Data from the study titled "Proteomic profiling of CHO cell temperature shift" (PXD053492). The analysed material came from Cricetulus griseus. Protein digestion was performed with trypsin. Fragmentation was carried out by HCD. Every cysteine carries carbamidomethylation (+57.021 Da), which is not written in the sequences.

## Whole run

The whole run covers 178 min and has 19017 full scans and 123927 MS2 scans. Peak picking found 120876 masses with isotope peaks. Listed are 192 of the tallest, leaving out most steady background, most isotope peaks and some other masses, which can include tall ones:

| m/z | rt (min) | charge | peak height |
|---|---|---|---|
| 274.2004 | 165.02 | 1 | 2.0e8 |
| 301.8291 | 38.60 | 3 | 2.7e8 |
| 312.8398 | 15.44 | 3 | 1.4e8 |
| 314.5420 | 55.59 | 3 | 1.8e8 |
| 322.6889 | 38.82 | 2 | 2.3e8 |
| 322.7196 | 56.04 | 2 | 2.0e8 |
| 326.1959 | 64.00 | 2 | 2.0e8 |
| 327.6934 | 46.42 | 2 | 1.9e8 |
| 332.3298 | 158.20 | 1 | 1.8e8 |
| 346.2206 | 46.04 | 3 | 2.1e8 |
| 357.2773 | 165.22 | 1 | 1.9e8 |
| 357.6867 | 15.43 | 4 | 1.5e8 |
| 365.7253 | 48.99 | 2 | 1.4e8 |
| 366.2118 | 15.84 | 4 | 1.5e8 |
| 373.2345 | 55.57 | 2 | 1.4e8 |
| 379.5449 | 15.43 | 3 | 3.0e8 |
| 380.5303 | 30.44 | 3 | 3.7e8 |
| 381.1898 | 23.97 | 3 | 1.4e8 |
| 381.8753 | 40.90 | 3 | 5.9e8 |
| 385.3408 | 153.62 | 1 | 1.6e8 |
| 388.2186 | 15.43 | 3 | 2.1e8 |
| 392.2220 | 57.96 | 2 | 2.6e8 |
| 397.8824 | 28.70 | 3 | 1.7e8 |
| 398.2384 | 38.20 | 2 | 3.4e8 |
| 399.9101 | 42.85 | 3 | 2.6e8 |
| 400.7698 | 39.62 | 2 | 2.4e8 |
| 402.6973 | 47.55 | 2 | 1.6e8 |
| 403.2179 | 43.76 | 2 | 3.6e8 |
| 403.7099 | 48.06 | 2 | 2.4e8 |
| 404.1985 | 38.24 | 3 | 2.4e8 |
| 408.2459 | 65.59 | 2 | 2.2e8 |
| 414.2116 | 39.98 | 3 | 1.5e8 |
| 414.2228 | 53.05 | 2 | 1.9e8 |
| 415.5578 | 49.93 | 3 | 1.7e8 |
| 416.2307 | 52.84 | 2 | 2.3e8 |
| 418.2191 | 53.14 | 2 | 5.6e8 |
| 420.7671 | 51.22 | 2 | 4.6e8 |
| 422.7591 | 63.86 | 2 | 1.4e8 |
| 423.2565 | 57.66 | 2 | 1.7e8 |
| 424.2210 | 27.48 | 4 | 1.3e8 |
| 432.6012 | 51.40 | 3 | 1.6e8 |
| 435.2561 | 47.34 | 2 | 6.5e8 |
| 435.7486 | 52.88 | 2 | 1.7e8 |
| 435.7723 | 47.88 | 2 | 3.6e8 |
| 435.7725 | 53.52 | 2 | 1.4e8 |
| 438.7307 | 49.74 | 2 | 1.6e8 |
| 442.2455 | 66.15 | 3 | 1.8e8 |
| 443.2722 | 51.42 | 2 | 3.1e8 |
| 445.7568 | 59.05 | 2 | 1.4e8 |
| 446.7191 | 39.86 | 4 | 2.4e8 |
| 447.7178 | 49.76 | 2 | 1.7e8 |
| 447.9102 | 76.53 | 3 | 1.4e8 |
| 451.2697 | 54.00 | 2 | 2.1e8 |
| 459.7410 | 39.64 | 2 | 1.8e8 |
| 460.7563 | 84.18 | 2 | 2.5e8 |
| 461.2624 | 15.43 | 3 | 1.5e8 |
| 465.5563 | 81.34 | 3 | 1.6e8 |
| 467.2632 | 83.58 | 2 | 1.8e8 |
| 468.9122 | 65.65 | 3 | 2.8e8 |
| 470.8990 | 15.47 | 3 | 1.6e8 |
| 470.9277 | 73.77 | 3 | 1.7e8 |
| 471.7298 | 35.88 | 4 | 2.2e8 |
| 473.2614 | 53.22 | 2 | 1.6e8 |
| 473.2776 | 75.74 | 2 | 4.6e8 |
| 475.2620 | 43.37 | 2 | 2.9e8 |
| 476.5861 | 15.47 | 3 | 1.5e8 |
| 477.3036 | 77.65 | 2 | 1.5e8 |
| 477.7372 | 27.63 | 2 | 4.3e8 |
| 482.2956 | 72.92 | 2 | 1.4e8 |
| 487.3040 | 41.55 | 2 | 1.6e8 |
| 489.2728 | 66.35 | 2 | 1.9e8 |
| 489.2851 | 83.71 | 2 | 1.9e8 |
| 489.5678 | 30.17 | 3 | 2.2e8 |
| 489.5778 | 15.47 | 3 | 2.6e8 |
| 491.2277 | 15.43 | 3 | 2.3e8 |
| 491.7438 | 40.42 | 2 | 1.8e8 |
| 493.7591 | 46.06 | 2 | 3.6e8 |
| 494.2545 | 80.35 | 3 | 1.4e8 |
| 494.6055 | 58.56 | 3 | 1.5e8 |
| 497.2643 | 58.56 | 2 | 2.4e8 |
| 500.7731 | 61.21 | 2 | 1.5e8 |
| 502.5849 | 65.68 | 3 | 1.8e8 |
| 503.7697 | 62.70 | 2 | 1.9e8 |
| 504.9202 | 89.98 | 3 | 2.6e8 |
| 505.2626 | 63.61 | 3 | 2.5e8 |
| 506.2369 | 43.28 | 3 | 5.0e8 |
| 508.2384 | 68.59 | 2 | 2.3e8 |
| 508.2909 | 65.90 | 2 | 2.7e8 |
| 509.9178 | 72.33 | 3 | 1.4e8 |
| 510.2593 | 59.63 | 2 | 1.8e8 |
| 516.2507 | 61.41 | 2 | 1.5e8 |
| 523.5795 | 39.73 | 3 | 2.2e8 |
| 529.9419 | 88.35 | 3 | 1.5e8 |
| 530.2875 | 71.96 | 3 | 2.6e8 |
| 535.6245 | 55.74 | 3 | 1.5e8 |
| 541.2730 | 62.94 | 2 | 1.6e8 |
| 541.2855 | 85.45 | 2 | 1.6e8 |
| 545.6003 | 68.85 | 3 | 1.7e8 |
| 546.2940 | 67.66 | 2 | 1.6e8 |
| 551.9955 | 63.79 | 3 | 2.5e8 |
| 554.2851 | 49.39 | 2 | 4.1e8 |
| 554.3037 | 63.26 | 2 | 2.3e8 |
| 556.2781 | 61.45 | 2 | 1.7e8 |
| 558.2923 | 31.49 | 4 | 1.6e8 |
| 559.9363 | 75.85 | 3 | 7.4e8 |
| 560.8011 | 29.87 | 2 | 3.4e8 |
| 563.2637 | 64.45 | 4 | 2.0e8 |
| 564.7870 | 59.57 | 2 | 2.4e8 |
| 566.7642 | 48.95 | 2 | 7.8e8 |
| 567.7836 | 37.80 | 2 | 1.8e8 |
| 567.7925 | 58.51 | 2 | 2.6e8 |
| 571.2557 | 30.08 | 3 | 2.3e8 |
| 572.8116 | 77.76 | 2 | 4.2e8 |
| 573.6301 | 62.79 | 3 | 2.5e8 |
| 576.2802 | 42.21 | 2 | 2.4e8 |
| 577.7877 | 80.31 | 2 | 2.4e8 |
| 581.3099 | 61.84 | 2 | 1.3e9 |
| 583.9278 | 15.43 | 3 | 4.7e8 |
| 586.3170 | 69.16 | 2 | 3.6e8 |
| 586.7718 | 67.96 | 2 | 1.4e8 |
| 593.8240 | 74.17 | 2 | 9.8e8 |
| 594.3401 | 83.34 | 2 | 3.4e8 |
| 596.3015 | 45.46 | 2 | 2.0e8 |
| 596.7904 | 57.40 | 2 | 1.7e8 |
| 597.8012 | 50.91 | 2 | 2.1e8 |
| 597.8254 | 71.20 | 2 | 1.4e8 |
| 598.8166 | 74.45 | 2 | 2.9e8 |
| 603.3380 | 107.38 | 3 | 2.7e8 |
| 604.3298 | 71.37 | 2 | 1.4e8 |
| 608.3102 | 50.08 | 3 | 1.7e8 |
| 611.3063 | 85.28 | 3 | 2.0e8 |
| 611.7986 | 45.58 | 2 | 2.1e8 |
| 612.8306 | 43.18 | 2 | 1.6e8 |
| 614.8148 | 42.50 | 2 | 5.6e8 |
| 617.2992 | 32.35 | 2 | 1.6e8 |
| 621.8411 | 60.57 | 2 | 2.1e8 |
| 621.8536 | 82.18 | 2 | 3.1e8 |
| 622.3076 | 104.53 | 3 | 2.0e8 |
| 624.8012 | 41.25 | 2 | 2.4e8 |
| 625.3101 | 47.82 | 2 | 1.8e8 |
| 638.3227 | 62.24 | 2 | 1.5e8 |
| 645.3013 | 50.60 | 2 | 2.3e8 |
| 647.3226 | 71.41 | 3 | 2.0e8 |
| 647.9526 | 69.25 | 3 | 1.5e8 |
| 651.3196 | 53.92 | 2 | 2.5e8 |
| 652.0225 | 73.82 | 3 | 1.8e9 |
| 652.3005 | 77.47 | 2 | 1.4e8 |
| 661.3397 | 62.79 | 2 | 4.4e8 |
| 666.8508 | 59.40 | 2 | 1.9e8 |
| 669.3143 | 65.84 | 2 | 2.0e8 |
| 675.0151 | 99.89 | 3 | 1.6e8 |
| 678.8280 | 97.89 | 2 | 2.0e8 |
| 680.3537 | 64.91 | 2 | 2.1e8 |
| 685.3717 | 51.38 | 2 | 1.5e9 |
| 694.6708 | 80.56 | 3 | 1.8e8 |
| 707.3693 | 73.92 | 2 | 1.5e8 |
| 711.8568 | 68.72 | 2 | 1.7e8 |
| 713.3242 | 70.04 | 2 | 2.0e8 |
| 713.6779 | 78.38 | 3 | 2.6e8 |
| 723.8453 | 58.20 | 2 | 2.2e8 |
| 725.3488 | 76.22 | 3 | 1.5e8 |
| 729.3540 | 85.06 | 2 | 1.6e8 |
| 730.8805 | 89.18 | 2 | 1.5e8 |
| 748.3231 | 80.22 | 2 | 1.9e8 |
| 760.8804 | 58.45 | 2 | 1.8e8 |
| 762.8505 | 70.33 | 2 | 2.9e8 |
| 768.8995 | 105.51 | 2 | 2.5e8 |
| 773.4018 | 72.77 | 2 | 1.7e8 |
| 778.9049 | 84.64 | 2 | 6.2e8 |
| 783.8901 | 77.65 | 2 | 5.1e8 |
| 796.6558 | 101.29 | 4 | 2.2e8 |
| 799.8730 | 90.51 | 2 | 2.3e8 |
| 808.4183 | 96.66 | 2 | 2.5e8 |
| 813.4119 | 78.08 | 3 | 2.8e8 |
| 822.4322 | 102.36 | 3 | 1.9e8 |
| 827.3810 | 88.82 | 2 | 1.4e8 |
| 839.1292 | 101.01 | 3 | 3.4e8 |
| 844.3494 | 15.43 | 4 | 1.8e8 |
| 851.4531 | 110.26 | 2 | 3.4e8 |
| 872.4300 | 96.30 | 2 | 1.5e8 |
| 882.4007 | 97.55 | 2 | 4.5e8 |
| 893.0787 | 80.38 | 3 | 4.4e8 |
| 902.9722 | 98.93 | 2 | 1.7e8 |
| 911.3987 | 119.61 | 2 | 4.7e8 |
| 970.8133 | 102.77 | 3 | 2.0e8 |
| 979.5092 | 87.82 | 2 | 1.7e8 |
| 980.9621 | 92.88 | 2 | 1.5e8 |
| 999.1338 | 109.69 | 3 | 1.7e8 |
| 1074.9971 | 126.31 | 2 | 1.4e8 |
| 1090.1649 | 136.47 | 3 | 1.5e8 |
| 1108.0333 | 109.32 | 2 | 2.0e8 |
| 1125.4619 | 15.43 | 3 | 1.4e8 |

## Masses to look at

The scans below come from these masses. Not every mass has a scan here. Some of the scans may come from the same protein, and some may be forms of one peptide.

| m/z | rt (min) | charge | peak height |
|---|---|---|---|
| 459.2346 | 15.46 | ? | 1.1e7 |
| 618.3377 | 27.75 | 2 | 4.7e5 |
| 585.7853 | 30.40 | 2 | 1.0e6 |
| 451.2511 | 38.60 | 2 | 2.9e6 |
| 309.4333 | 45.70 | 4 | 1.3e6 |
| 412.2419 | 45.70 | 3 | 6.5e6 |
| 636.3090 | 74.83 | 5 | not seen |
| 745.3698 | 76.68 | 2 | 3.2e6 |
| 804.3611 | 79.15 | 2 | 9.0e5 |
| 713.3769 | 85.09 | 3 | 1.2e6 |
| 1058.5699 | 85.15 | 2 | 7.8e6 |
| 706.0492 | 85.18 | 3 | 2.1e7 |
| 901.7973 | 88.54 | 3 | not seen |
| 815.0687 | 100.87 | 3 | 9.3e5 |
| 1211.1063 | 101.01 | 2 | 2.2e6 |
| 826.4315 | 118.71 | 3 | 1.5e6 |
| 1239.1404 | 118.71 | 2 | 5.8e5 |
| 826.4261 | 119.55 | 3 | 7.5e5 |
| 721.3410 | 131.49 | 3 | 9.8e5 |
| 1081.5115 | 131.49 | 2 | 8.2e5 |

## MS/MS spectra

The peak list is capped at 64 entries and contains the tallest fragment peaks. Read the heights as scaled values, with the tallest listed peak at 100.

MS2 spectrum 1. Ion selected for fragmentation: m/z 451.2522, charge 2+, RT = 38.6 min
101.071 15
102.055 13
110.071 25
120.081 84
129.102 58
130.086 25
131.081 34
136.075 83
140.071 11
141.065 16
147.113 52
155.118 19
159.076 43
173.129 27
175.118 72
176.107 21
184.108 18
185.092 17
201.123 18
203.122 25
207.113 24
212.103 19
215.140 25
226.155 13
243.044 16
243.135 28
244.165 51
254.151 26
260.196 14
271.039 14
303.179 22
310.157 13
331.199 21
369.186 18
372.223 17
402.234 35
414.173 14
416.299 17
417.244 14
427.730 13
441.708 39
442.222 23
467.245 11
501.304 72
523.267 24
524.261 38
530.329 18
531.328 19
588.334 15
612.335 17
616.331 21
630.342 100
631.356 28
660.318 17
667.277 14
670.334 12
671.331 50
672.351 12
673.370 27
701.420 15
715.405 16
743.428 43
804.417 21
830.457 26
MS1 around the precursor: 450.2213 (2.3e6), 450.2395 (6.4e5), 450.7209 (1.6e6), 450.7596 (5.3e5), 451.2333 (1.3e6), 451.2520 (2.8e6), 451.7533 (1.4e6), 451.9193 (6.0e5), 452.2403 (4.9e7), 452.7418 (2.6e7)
Peaks accounted for:
147.11,y1 +K
244.17,y2 +P
331.20,y3 +S
402.23,y4 +A
501.30,y5 +V
630.34,y6 +E
743.43,y7 +L
372.22,y7++
830.46,y8 +S
159.08,b2 +AS
129.10,y1-H2O
130.09,y1-NH3
226.16,y2-H2O
612.34,y6-H2O
141.07,b2-H2O
254.15,b3-H2O
131.08,a2
102.06,Imm-E
Possible identities:
* ASLEVASPK, probability 99%

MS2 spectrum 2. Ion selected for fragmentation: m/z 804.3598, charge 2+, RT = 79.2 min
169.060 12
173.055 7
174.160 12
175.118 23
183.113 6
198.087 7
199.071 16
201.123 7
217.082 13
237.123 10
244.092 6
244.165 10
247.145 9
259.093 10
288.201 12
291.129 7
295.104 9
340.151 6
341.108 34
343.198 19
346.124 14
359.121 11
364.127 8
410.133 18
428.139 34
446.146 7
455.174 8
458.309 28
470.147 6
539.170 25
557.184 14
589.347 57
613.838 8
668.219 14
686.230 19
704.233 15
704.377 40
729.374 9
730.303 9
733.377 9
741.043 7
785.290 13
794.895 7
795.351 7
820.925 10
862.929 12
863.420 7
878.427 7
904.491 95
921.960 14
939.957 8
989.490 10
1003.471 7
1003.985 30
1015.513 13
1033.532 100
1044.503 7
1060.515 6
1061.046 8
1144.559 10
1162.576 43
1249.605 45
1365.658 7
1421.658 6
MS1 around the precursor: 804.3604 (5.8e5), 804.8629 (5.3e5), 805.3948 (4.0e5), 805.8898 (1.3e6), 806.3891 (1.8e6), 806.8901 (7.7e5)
Peaks accounted for:
175.12,y1 +R
288.20,y2 +I
458.31,y4 +GL
589.35,y5 +M
704.38,y6 +D
904.49,y8 +VT
1033.53,y9 +E
1162.58,y10 +E
1249.61,y11 +S
1421.66,y13 +GD
244.09,b3 +EGG
359.12,b4 +D
446.15,b5 +S
704.23,b7 +EE
1015.51,y9-H2O
1144.56,y10-H2O
169.06,b2-H2O
341.11,b4-H2O
428.14,b5-H2O
557.18,b6-H2O
686.23,b7-H2O
785.29,b8-H2O
795.35,p-H2O++
173.06,GD internal
183.11,VT-H2O internal
199.07,SE-H2O internal
201.12,VT internal
217.08,SE internal
259.09,EE internal
346.12,SEE internal
Possible identities:
* EGGDSEEVTDMGLIR, probability 99%

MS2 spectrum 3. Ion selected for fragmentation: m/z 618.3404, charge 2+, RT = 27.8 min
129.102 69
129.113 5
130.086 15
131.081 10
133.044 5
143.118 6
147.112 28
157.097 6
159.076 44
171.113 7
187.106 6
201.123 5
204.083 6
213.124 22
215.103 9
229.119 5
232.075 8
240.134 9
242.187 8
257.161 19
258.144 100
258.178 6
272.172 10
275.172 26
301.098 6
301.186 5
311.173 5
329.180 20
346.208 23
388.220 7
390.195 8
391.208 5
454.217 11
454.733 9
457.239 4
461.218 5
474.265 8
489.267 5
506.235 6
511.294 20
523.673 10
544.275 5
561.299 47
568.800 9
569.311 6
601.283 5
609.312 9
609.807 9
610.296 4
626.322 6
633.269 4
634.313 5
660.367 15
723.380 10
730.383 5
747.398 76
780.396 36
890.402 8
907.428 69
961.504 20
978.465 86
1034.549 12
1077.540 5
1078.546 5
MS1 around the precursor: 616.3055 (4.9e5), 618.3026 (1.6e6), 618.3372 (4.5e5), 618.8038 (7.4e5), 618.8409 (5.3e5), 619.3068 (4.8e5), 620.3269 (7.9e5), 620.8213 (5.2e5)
Peaks accounted for:
147.11,y1 +K
275.17,y2 +Q
390.20,y3 +D
489.27,y4 +V
626.32,y5 +H
723.38,y6 +P
780.40,y7 +G
511.29,y9++ +LK
568.80,y10++ +D
215.10,b2 +VD
961.50,b9
129.10,y1-H2O
130.09,y1-NH3
257.16,y2-H2O
258.14,y2-NH3
730.38,b7-NH3
187.11,a2
391.21,GPHV internal
Possible identities:
* VDLKGPHVDQK, probability 99%

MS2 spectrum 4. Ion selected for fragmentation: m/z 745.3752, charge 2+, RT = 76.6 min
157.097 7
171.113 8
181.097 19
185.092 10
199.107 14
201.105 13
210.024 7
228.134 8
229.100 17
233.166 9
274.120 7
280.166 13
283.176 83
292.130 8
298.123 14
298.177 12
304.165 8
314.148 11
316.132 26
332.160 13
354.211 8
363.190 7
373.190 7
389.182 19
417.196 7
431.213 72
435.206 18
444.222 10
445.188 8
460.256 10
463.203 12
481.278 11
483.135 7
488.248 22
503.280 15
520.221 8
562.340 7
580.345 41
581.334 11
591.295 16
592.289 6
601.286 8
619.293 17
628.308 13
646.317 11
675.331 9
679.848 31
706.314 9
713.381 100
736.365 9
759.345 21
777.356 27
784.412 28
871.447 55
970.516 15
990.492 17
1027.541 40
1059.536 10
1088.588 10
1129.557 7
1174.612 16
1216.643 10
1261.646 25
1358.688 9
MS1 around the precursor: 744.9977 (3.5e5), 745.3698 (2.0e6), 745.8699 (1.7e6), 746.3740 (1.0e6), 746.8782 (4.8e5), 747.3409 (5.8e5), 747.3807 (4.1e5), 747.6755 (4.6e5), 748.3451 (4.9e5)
Peaks accounted for:
431.21,y4
713.38,y7 +PGK
784.41,y8 +A
871.45,y9 +S
970.52,y10 +V
1027.54,y11 +G
1174.61,y12 +F
1261.65,y13 +S
1358.69,y14 +P
679.85,y14++
229.10,b2 +MP
316.13,b3 +S
463.20,b4 +F
520.22,b5 +G
619.29,b6 +V
706.31,b7 +S
777.36,b8 +A
1059.54,b11 +PGK
298.12,b3-H2O
445.19,b4-H2O
601.29,b6-H2O
759.35,b8-H2O
201.11,a2
435.21,a4
591.30,a6
736.37,p-H2O++
157.10,GV internal
171.11,PT-CO internal
181.10,PT-H2O internal
185.09,PS internal
199.11,PT internal
274.12,SFG-H2O internal
280.17,PTV-H2O internal
283.18,PGK internal
292.13,SFG internal
298.18,PTV internal
304.17,FGV internal
314.15,PSF-H2O internal
332.16,PSF internal
354.21,APGK internal
389.18,PSFG internal
481.28,PGKPT internal
488.25,PSFGV internal
580.35,PGKPTV internal
Possible identities:
* MPSFGVSAPGKPTVD, probability 90%

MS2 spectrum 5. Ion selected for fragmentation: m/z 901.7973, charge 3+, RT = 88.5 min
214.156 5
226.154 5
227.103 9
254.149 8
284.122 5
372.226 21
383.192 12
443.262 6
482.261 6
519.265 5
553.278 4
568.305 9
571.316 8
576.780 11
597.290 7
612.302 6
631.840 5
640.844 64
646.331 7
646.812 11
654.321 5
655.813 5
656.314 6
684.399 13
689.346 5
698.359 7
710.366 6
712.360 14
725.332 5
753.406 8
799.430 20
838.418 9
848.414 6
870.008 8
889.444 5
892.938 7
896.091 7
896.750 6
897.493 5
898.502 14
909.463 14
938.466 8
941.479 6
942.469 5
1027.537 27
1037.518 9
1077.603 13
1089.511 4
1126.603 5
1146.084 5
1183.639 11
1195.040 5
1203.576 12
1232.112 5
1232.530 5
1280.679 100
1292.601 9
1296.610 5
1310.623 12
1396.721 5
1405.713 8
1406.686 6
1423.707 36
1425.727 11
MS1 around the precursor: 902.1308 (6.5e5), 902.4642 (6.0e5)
Peaks accounted for:
372.23,y4
443.26,y5 +A
571.32,y6 +Q
684.40,y7 +I
799.43,y8 +D
898.50,y9 +V
1027.54,y10 +E
1126.60,y11 +V
1183.64,y12 +G
1280.68,y13 +P
640.84,y13++
568.31,b6
712.36,b8 +SG
938.47,b10 +PE
1037.52,b11 +V
519.27,b11++
576.78,b12++ +D
612.30,b13++ +A
1310.62,b14 +S
655.81,b14++
1423.71,b15 +L
631.84,y13-H2O++
1292.60,b14-H2O
646.81,b14-H2O++
1405.71,b15-H2O
1406.69,b15-NH3
226.15,PK internal
227.10,PE internal
254.15,PGV internal
284.12,GPE internal
383.19,GPEV internal
482.26,PGVEV internal
597.29,PGVEVD internal
656.31,b14++ isotope
Possible identities:
* GPKGEVSGPEVDASLPGVEVDIQAPGAK, probability 99%

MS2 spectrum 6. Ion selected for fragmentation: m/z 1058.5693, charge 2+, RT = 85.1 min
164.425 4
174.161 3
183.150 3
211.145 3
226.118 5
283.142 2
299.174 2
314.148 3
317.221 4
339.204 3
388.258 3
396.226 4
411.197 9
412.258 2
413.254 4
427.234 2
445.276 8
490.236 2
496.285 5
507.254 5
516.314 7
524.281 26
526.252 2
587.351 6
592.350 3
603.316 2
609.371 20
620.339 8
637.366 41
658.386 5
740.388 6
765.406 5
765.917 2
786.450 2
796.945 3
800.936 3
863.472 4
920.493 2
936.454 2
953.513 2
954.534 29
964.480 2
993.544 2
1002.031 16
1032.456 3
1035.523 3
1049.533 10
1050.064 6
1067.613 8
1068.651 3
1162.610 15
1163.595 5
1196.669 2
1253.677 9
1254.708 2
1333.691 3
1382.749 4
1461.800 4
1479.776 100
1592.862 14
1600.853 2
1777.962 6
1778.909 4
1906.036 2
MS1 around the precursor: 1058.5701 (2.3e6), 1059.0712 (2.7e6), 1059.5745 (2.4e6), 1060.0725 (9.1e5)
Peaks accounted for:
317.22,y3 +GIK
388.26,y4 +A
445.28,y5 +G
516.31,y6 +A
587.35,y7 +A
658.39,y8 +A
786.45,y9 +Q
954.53,y11 +PA
1067.61,y12 +L
1196.67,y13 +E
1253.68,y14 +G
1382.75,y15 +E
1479.78,y16 +P
740.39,y16++
1592.86,y17 +L
796.95,y17++
1777.96,y19 +GQ
1906.04,y20 +Q
953.51,y20++
1002.03,y21++ +P
211.15,b2 +LP
339.20,b3 +Q
396.23,b4 +G
524.28,b5 +Q
637.37,b6 +L
863.47,b8 +PE
920.49,b9 +G
1049.53,b10 +E
1162.61,b11 +L
1600.85,b16
507.25,b5-NH3
620.34,b6-NH3
183.15,a2
609.37,a6
1050.06,p-NH3++
226.12,PQ internal
283.14,PQG internal
299.17,GQL internal
314.15,QGQ internal
411.20,PQGQ internal
427.23,QGQL internal
526.25,PEGEL internal
Possible identities:
* LPQGQLPEGELPAQAAAGAGIK, probability 99%

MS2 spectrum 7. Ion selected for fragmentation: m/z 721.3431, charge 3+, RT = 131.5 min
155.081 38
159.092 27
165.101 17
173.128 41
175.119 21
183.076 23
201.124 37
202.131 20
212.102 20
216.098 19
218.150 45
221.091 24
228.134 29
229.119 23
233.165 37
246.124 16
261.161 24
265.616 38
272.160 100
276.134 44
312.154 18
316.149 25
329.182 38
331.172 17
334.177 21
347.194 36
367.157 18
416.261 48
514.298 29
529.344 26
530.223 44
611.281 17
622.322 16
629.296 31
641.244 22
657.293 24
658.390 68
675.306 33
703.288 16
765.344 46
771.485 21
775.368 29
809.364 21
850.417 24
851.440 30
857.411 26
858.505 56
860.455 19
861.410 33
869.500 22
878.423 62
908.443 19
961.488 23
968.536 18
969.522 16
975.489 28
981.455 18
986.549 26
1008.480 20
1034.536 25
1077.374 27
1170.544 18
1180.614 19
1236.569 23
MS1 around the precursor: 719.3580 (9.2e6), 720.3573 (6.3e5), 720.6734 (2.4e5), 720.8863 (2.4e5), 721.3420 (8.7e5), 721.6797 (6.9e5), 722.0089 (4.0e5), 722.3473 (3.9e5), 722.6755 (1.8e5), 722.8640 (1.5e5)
Peaks accounted for:
175.12,y1 +R
416.26,y4 +GIA
529.34,y5 +I
658.39,y6 +E
771.49,y7 +L
858.51,y8 +S
986.55,y9 +Q
1077.37,b8
968.54,y9-H2O
969.52,y9-NH3
878.42,y15-H2O++
246.12,a2
329.18,QSL internal
159.09,Imm-W
Possible identities:
* SWDDEWEEVQSLEIGIAR, probability 90%

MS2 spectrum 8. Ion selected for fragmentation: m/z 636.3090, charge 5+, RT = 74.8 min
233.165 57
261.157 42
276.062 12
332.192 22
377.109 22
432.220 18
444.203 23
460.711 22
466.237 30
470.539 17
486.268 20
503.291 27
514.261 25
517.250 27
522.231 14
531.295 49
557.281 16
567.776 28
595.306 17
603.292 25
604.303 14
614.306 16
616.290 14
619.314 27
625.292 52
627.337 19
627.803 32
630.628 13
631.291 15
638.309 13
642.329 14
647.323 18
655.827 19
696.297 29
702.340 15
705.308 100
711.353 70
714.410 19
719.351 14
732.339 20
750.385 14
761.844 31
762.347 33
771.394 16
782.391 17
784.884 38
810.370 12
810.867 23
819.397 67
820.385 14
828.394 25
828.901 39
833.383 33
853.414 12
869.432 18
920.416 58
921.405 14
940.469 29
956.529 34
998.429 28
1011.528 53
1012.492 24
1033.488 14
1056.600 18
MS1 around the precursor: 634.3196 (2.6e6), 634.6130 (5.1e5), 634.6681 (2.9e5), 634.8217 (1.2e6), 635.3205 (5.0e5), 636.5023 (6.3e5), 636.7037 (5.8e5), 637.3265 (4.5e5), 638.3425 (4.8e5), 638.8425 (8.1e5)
Peaks accounted for:
466.24,y4
603.29,y5 +H
732.34,y6 +E
833.38,y7 +T
920.42,y8 +S
460.71,y8++
1033.49,y9 +L
517.25,y9++
567.78,y10++ +T
625.29,y11++ +D
705.31,y12++ +C
470.54,y12+++
761.84,y13++ +L
557.28,b5
647.32,b12++
711.35,b13++ +Q
784.88,b14++ +F
828.39,b15++ +S
616.29,y11-H2O++
696.30,y12-H2O++
638.31,b12-H2O++
702.34,b13-H2O++
819.40,b15-H2O++
276.06,CD internal
377.11,CDT internal
444.20,SLQD internal
762.35,y13++ isotope
828.90,b15++ isotope
Possible identities:
* LSLQDKPEHGSTQFSLCDTLSTEHGFSR, probability 90%

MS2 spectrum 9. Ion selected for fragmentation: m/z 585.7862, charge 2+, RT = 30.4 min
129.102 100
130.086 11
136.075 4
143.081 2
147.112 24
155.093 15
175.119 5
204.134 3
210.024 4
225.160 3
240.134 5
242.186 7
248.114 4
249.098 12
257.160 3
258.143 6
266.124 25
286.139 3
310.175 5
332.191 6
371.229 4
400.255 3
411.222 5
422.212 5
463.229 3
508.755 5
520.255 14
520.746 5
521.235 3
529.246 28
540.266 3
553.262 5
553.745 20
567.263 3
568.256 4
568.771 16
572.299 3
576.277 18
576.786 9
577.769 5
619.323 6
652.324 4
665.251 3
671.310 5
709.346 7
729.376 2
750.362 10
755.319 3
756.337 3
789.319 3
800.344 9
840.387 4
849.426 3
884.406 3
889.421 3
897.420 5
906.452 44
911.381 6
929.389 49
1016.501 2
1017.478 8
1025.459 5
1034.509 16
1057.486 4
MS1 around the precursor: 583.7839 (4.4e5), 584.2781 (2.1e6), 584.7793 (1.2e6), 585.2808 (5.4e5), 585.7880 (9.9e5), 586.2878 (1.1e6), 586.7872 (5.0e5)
Peaks accounted for:
147.11,y1 +K
310.18,y2 +Y
411.22,y3 +T
540.27,y4 +E
671.31,y5 +M
800.34,y6 +E
929.39,y7 +E
1057.49,y8 +K
529.25,y8++
242.19,b2 +LK
371.23,b3 +E
129.10,y1-H2O
130.09,y1-NH3
911.38,y7-H2O
225.16,b2-NH3
576.79,p-H2O++
136.08,Imm-Y
Possible identities:
* LKEEMETYK, probability 99%

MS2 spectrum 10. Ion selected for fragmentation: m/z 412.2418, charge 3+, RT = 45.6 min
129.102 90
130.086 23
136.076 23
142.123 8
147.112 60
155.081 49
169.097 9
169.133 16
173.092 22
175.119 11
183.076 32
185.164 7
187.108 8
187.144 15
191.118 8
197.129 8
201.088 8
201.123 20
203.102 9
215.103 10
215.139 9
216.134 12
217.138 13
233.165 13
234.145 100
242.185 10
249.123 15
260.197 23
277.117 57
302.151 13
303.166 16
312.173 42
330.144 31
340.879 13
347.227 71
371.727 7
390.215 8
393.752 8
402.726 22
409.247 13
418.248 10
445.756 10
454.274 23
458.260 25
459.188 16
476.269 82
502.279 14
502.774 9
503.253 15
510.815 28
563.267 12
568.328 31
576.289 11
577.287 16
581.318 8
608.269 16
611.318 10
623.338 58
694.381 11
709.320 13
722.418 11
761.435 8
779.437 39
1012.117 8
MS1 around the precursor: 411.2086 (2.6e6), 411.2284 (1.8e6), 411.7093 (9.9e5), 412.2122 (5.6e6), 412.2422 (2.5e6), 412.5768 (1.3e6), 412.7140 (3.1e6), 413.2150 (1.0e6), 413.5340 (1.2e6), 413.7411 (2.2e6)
Peaks accounted for:
147.11,y1 +K
260.20,y2 +L
722.42,y6
779.44,y7 +G
454.27,y8++ +K
510.82,y9++ +L
340.88,y9+++
568.33,y10++ +D
215.10,b2 +VD
129.10,y1-H2O
130.09,y1-NH3
242.19,y2-H2O
761.44,y7-H2O
445.76,y8-NH3++
187.11,a2
Possible identities:
* VDLKGPHVELK, probability 99%

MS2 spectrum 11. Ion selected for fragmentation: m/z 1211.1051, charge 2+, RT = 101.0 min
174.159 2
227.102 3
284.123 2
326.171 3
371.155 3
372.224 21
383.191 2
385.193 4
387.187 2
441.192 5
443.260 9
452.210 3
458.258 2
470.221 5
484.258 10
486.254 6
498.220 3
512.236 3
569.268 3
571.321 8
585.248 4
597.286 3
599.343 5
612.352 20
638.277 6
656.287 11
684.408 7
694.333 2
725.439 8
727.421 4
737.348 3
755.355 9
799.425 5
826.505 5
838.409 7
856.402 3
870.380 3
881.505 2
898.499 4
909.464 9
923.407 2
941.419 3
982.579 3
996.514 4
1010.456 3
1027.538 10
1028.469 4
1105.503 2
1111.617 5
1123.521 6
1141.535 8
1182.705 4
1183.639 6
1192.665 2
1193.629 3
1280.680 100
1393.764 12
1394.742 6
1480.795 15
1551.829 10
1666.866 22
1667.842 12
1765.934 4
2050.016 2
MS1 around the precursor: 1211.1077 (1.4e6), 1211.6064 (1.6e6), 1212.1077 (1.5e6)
Compared with scan 5, the neutral mass is about 282.17 Da lighter. The peaks in common include that scan's y5, y6, y7, y8, y9, y10, y12 and y13. Shifted by that mass: scan 5's b10 to 656.29 (b7 here), b11 to 755.36 (b8 here), b15 to 1141.54 (b12 here).
Peaks accounted for:
372.22,y4
443.26,y5 +A
571.32,y6 +Q
684.41,y7 +I
799.43,y8 +D
898.50,y9 +V
1027.54,y10 +E
1183.64,y12 +GV
1280.68,y13 +P
1393.76,y14 +L
1480.80,y15 +S
1551.83,y16 +A
1666.87,y17 +D
1765.93,y18 +V
996.51,y20++ +PE
656.29,b7
755.36,b8 +V
870.38,b9 +D
941.42,b10 +A
1141.54,b12 +SL
638.28,b7-H2O
737.35,b8-H2O
923.41,b10-H2O
1123.52,b12-H2O
227.10,PE internal
284.12,GPE internal
326.17,PEV internal
371.16,SGPE internal
383.19,GPEV internal
387.19,DASL internal
512.24,PEVDA internal
597.29,PGVEVD internal
Possible identities:
* GEVSGPEVDASLPGVEVDIQAPGAK, probability 99%

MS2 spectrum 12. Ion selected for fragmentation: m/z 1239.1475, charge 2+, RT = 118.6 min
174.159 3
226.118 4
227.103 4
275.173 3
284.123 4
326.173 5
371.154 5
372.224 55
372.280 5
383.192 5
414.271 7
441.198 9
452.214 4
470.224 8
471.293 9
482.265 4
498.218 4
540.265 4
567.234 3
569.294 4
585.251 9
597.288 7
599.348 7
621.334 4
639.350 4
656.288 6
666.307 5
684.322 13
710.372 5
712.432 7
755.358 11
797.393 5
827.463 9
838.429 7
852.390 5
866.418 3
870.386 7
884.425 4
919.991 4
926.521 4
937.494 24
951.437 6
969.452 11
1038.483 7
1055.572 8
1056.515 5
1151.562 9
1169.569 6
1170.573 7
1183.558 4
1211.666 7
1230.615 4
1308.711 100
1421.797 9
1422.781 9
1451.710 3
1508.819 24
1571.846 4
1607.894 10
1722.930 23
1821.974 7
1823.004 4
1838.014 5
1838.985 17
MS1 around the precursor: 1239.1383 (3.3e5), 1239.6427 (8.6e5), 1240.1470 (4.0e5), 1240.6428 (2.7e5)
Peaks accounted for:
275.17,y3 +GAK
372.22,y4 +P
471.29,y5 +V
599.35,y6 +Q
712.43,y7 +I
827.46,y8 +D
926.52,y9 +V
1055.57,y10 +E
1211.67,y12 +GV
1308.71,y13 +P
1421.80,y14 +L
1508.82,y15 +S
1607.89,y16 +V
1722.93,y17 +D
1821.97,y18 +V
656.29,b7
755.36,b8 +V
870.39,b9 +D
969.45,b10 +V
1169.57,b12 +SL
951.44,b10-H2O
1038.48,b11-H2O
1151.56,b12-H2O
1230.62,p-NH3++
226.12,PGA internal
227.10,PE internal
284.12,GPE internal
326.17,PEV internal
371.15,SGPE internal
383.19,GPEV internal
441.20,PEVD internal
540.27,PEVDV internal
597.29,PGVEVD internal
1170.57,b12 isotope
Possible identities:
* GEVSGPEVDVSLPGVEVDIQVPGAK, probability 90%

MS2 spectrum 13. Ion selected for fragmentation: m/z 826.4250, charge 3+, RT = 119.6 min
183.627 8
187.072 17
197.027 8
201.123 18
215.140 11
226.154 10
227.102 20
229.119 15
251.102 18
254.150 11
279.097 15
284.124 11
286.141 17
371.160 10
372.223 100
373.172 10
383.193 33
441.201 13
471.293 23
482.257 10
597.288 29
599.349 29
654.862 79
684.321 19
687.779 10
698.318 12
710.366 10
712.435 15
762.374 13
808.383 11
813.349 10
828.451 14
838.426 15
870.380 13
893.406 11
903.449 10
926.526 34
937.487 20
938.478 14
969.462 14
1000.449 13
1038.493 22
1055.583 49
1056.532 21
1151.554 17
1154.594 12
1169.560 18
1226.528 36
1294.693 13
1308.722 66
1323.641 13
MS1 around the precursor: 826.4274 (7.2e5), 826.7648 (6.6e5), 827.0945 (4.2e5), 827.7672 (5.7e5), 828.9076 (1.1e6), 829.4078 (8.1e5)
Same neutral mass as scan 12, at another charge. Recurring here: scan 12's b12, y4, y5, y6, y7, y9, y10 and y13.
Peaks accounted for:
372.22,y4
471.29,y5 +V
599.35,y6 +Q
712.44,y7 +I
926.53,y9 +VD
1055.58,y10 +E
1308.72,y13 +PGV
654.86,y13++
187.07,b2 +GE
286.14,b3 +V
373.17,b4 +S
870.38,b9
969.46,b10 +V
1169.56,b12 +SL
1323.64,b14 +PG
201.12,y2-NH3
1038.49,b11-H2O
1151.55,b12-H2O
227.10,PE internal
229.12,EV internal
254.15,PGV internal
284.12,GPE internal
383.19,GPEV internal
441.20,PEVD internal
597.29,PGVEVD internal
Possible identities:
* GEVSGPEVDVSLPGVEVDIQVPGAK, probability 99%

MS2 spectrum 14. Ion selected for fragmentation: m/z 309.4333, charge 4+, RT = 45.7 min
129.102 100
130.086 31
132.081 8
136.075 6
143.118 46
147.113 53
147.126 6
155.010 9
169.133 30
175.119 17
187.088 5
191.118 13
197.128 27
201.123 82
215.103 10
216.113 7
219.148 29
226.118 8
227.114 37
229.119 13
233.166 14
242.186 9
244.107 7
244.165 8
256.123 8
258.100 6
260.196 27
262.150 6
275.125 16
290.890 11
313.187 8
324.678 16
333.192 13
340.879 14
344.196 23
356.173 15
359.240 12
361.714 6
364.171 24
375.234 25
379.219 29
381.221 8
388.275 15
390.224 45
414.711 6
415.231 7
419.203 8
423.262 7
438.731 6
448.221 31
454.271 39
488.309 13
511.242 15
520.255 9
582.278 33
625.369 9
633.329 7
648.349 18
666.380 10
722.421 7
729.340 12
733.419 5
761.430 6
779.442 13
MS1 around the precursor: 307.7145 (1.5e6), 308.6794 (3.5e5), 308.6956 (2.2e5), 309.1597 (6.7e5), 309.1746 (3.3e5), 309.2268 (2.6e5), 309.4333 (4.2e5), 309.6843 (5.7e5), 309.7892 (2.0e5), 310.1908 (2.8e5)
The same neutral mass as scan 10, in a different charge state and at about the same time. Shared peaks include that scan's b2, y1, y2, y6, y7, y8++ and y9+++.
Peaks accounted for:
147.11,y1 +K
260.20,y2 +L
488.31,y4 +VE
625.37,y5 +H
313.19,y5++
722.42,y6 +P
361.71,y6++
779.44,y7 +G
390.22,y7++
454.27,y8++ +K
340.88,y9+++ +L
379.22,y10+++ +D
215.10,b2 +VD
129.10,y1-H2O
130.09,y1-NH3
242.19,y2-H2O
761.43,y7-H2O
381.22,y7-H2O++
415.23,b8-NH3++
Possible identities:
* VDLKGPHVELK, probability 99%

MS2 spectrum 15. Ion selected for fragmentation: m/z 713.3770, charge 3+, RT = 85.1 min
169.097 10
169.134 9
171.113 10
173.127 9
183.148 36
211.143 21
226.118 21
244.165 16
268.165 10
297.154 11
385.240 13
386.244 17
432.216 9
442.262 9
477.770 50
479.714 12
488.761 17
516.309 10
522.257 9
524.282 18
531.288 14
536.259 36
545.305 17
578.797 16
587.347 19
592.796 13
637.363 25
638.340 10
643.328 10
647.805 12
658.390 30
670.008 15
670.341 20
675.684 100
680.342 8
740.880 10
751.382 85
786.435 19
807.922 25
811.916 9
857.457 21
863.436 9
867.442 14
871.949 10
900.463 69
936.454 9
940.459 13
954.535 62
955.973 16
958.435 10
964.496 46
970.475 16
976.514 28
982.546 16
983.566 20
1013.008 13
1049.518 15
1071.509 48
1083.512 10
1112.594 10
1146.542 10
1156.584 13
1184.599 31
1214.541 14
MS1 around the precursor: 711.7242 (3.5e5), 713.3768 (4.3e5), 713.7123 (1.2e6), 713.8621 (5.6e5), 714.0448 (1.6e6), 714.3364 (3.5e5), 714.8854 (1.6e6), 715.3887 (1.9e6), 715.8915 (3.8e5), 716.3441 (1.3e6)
Compared with scan 6, this peptide measures about 21.99 Da heavier. Recurring here: that scan's b2, b5, b6, y6, y7, y8, y9 and y11. Shifted by that mass, divided by the ion's charge: scan 6's b10 to 1071.51, b11 to 1184.60, y16++ to 751.38, y17++ to 807.92, y20++ to 964.50.
Peaks accounted for:
516.31,y6
587.35,y7 +A
658.39,y8 +A
786.44,y9 +Q
954.54,y11 +PA
477.77,y11++
638.34,y14++ +GE(na)L
751.38,y16++ +PE
807.92,y17++ +L
871.95,y18++ +Q
900.46,y19++ +G
964.50,y20++ +Q
643.33,y20+++
1013.01,y21++ +P
675.68,y21+++
211.14,b2 +LP
524.28,b5 +QGQ
637.36,b6 +L
1071.51,b10
1184.60,b11 +L
863.44,y18-NH3++
955.97,y20-NH3++
183.15,a2
169.10,PA internal
171.11,GI internal
226.12,PQ internal
297.15,PAQ internal
Possible identities:
* LPQGQLPEGELPAQAAAGAGIK, carrying a sodium ion in place of a proton (+21.982 Da) at an undetermined site, probability 90%

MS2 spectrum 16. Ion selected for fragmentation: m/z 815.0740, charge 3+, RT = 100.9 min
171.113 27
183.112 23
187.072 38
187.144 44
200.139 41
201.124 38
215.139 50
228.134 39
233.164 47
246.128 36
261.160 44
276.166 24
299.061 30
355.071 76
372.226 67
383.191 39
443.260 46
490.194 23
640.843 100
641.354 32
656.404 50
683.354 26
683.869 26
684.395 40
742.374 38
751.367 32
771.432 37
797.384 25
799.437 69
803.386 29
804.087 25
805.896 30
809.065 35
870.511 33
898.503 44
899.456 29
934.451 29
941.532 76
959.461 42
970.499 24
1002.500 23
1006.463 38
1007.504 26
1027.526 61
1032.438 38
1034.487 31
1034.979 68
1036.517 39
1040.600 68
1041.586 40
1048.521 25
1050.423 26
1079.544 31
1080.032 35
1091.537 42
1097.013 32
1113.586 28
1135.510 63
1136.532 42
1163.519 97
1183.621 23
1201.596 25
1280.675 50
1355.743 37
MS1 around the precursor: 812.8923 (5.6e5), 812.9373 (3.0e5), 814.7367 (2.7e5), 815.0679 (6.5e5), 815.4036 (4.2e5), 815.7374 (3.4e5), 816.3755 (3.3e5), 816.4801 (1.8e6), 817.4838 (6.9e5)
Relative to scan 11, the neutral mass is about 22.00 Da heavier. Recurring here: scan 11's y4, y5, y7, y8, y9, y10, y12 and y13. Moved by the same mass, divided by the ion's charge: scan 11's b12 to 1163.52, y20++ to 1007.50.
Peaks accounted for:
372.23,y4
443.26,y5 +A
684.40,y7 +IQ
799.44,y8 +D
898.50,y9 +V
1027.53,y10 +E
1183.62,y12 +GV
1280.68,y13 +P
640.84,y13++
1007.50,y20++
1079.54,y22++ +SG
187.07,b2 +GE
1050.42,b11
1163.52,b12 +L
200.14,y2-H2O
201.12,y2-NH3
1032.44,b11-H2O
809.07,p-H2O+++
383.19,GPEV internal
Possible identities:
* GEVSGPEVDASLPGVEVDIQAPGAK with a sodium ion in place of a proton (+21.982 Da); the site is not settled, probability 90%

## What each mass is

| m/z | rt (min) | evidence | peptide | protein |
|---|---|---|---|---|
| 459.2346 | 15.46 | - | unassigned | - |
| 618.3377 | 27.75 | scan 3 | VDLKGPHVDQK | Ahnak2 |
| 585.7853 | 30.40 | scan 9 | LKEEMETYK | Ahnak2 |
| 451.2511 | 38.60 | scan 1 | ASLEVASPK | Ahnak2 |
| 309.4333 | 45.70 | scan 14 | VDLKGPHVELK | Ahnak2 |
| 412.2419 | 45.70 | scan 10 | VDLKGPHVELK | Ahnak2 |
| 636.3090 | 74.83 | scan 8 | LSLQDKPEHGSTQFSLCDTLSTEHGFSR | Ahnak2 |
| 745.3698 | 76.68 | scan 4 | MPSFGVSAPGKPTVD | Ahnak2 |
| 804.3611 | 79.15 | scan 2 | EGGDSEEVTDMGLIR | Ahnak2 |
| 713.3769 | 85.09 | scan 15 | LPQGQLPEGELPAQAAAGAGIK with a sodium ion in place of a proton (+21.982 Da) (unlocalised) | Ahnak2 |
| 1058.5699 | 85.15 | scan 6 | LPQGQLPEGELPAQAAAGAGIK | Ahnak2 |
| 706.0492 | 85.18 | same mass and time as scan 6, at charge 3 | LPQGQLPEGELPAQAAAGAGIK | Ahnak2 |
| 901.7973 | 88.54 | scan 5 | GPKGEVSGPEVDASLPGVEVDIQAPGAK | Ahnak2 |
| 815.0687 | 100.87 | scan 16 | GEVSGPEVDASLPGVEVDIQAPGAK, carrying a sodium ion in place of a proton (+21.982 Da) at an undetermined site | Ahnak2 |
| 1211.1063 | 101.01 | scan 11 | GEVSGPEVDASLPGVEVDIQAPGAK | Ahnak2 |
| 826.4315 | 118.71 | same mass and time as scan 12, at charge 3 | GEVSGPEVDVSLPGVEVDIQVPGAK | Ahnak2 |
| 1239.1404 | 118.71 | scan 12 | GEVSGPEVDVSLPGVEVDIQVPGAK | Ahnak2 |
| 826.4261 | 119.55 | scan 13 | GEVSGPEVDVSLPGVEVDIQVPGAK | Ahnak2 |
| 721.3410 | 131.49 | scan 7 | SWDDEWEEVQSLEIGIAR | Ahnak2 |
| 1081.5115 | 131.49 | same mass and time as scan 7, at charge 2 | SWDDEWEEVQSLEIGIAR | Ahnak2 |

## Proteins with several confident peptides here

- Scans 1, 2, 3, 4, 5, 6, 7, 8, 9, 10, 11, 12, 13, 14, 15 and 16: 12 peptides of Protein AHNAK2 isoform X2 (Ahnak2, A0A9J7FZR3). These scans cover residues 427-472, 526-540, 577-585, 730-740, 748-775, 863-884, 900-910, 921-945 and 971-994 of its 6223 residues.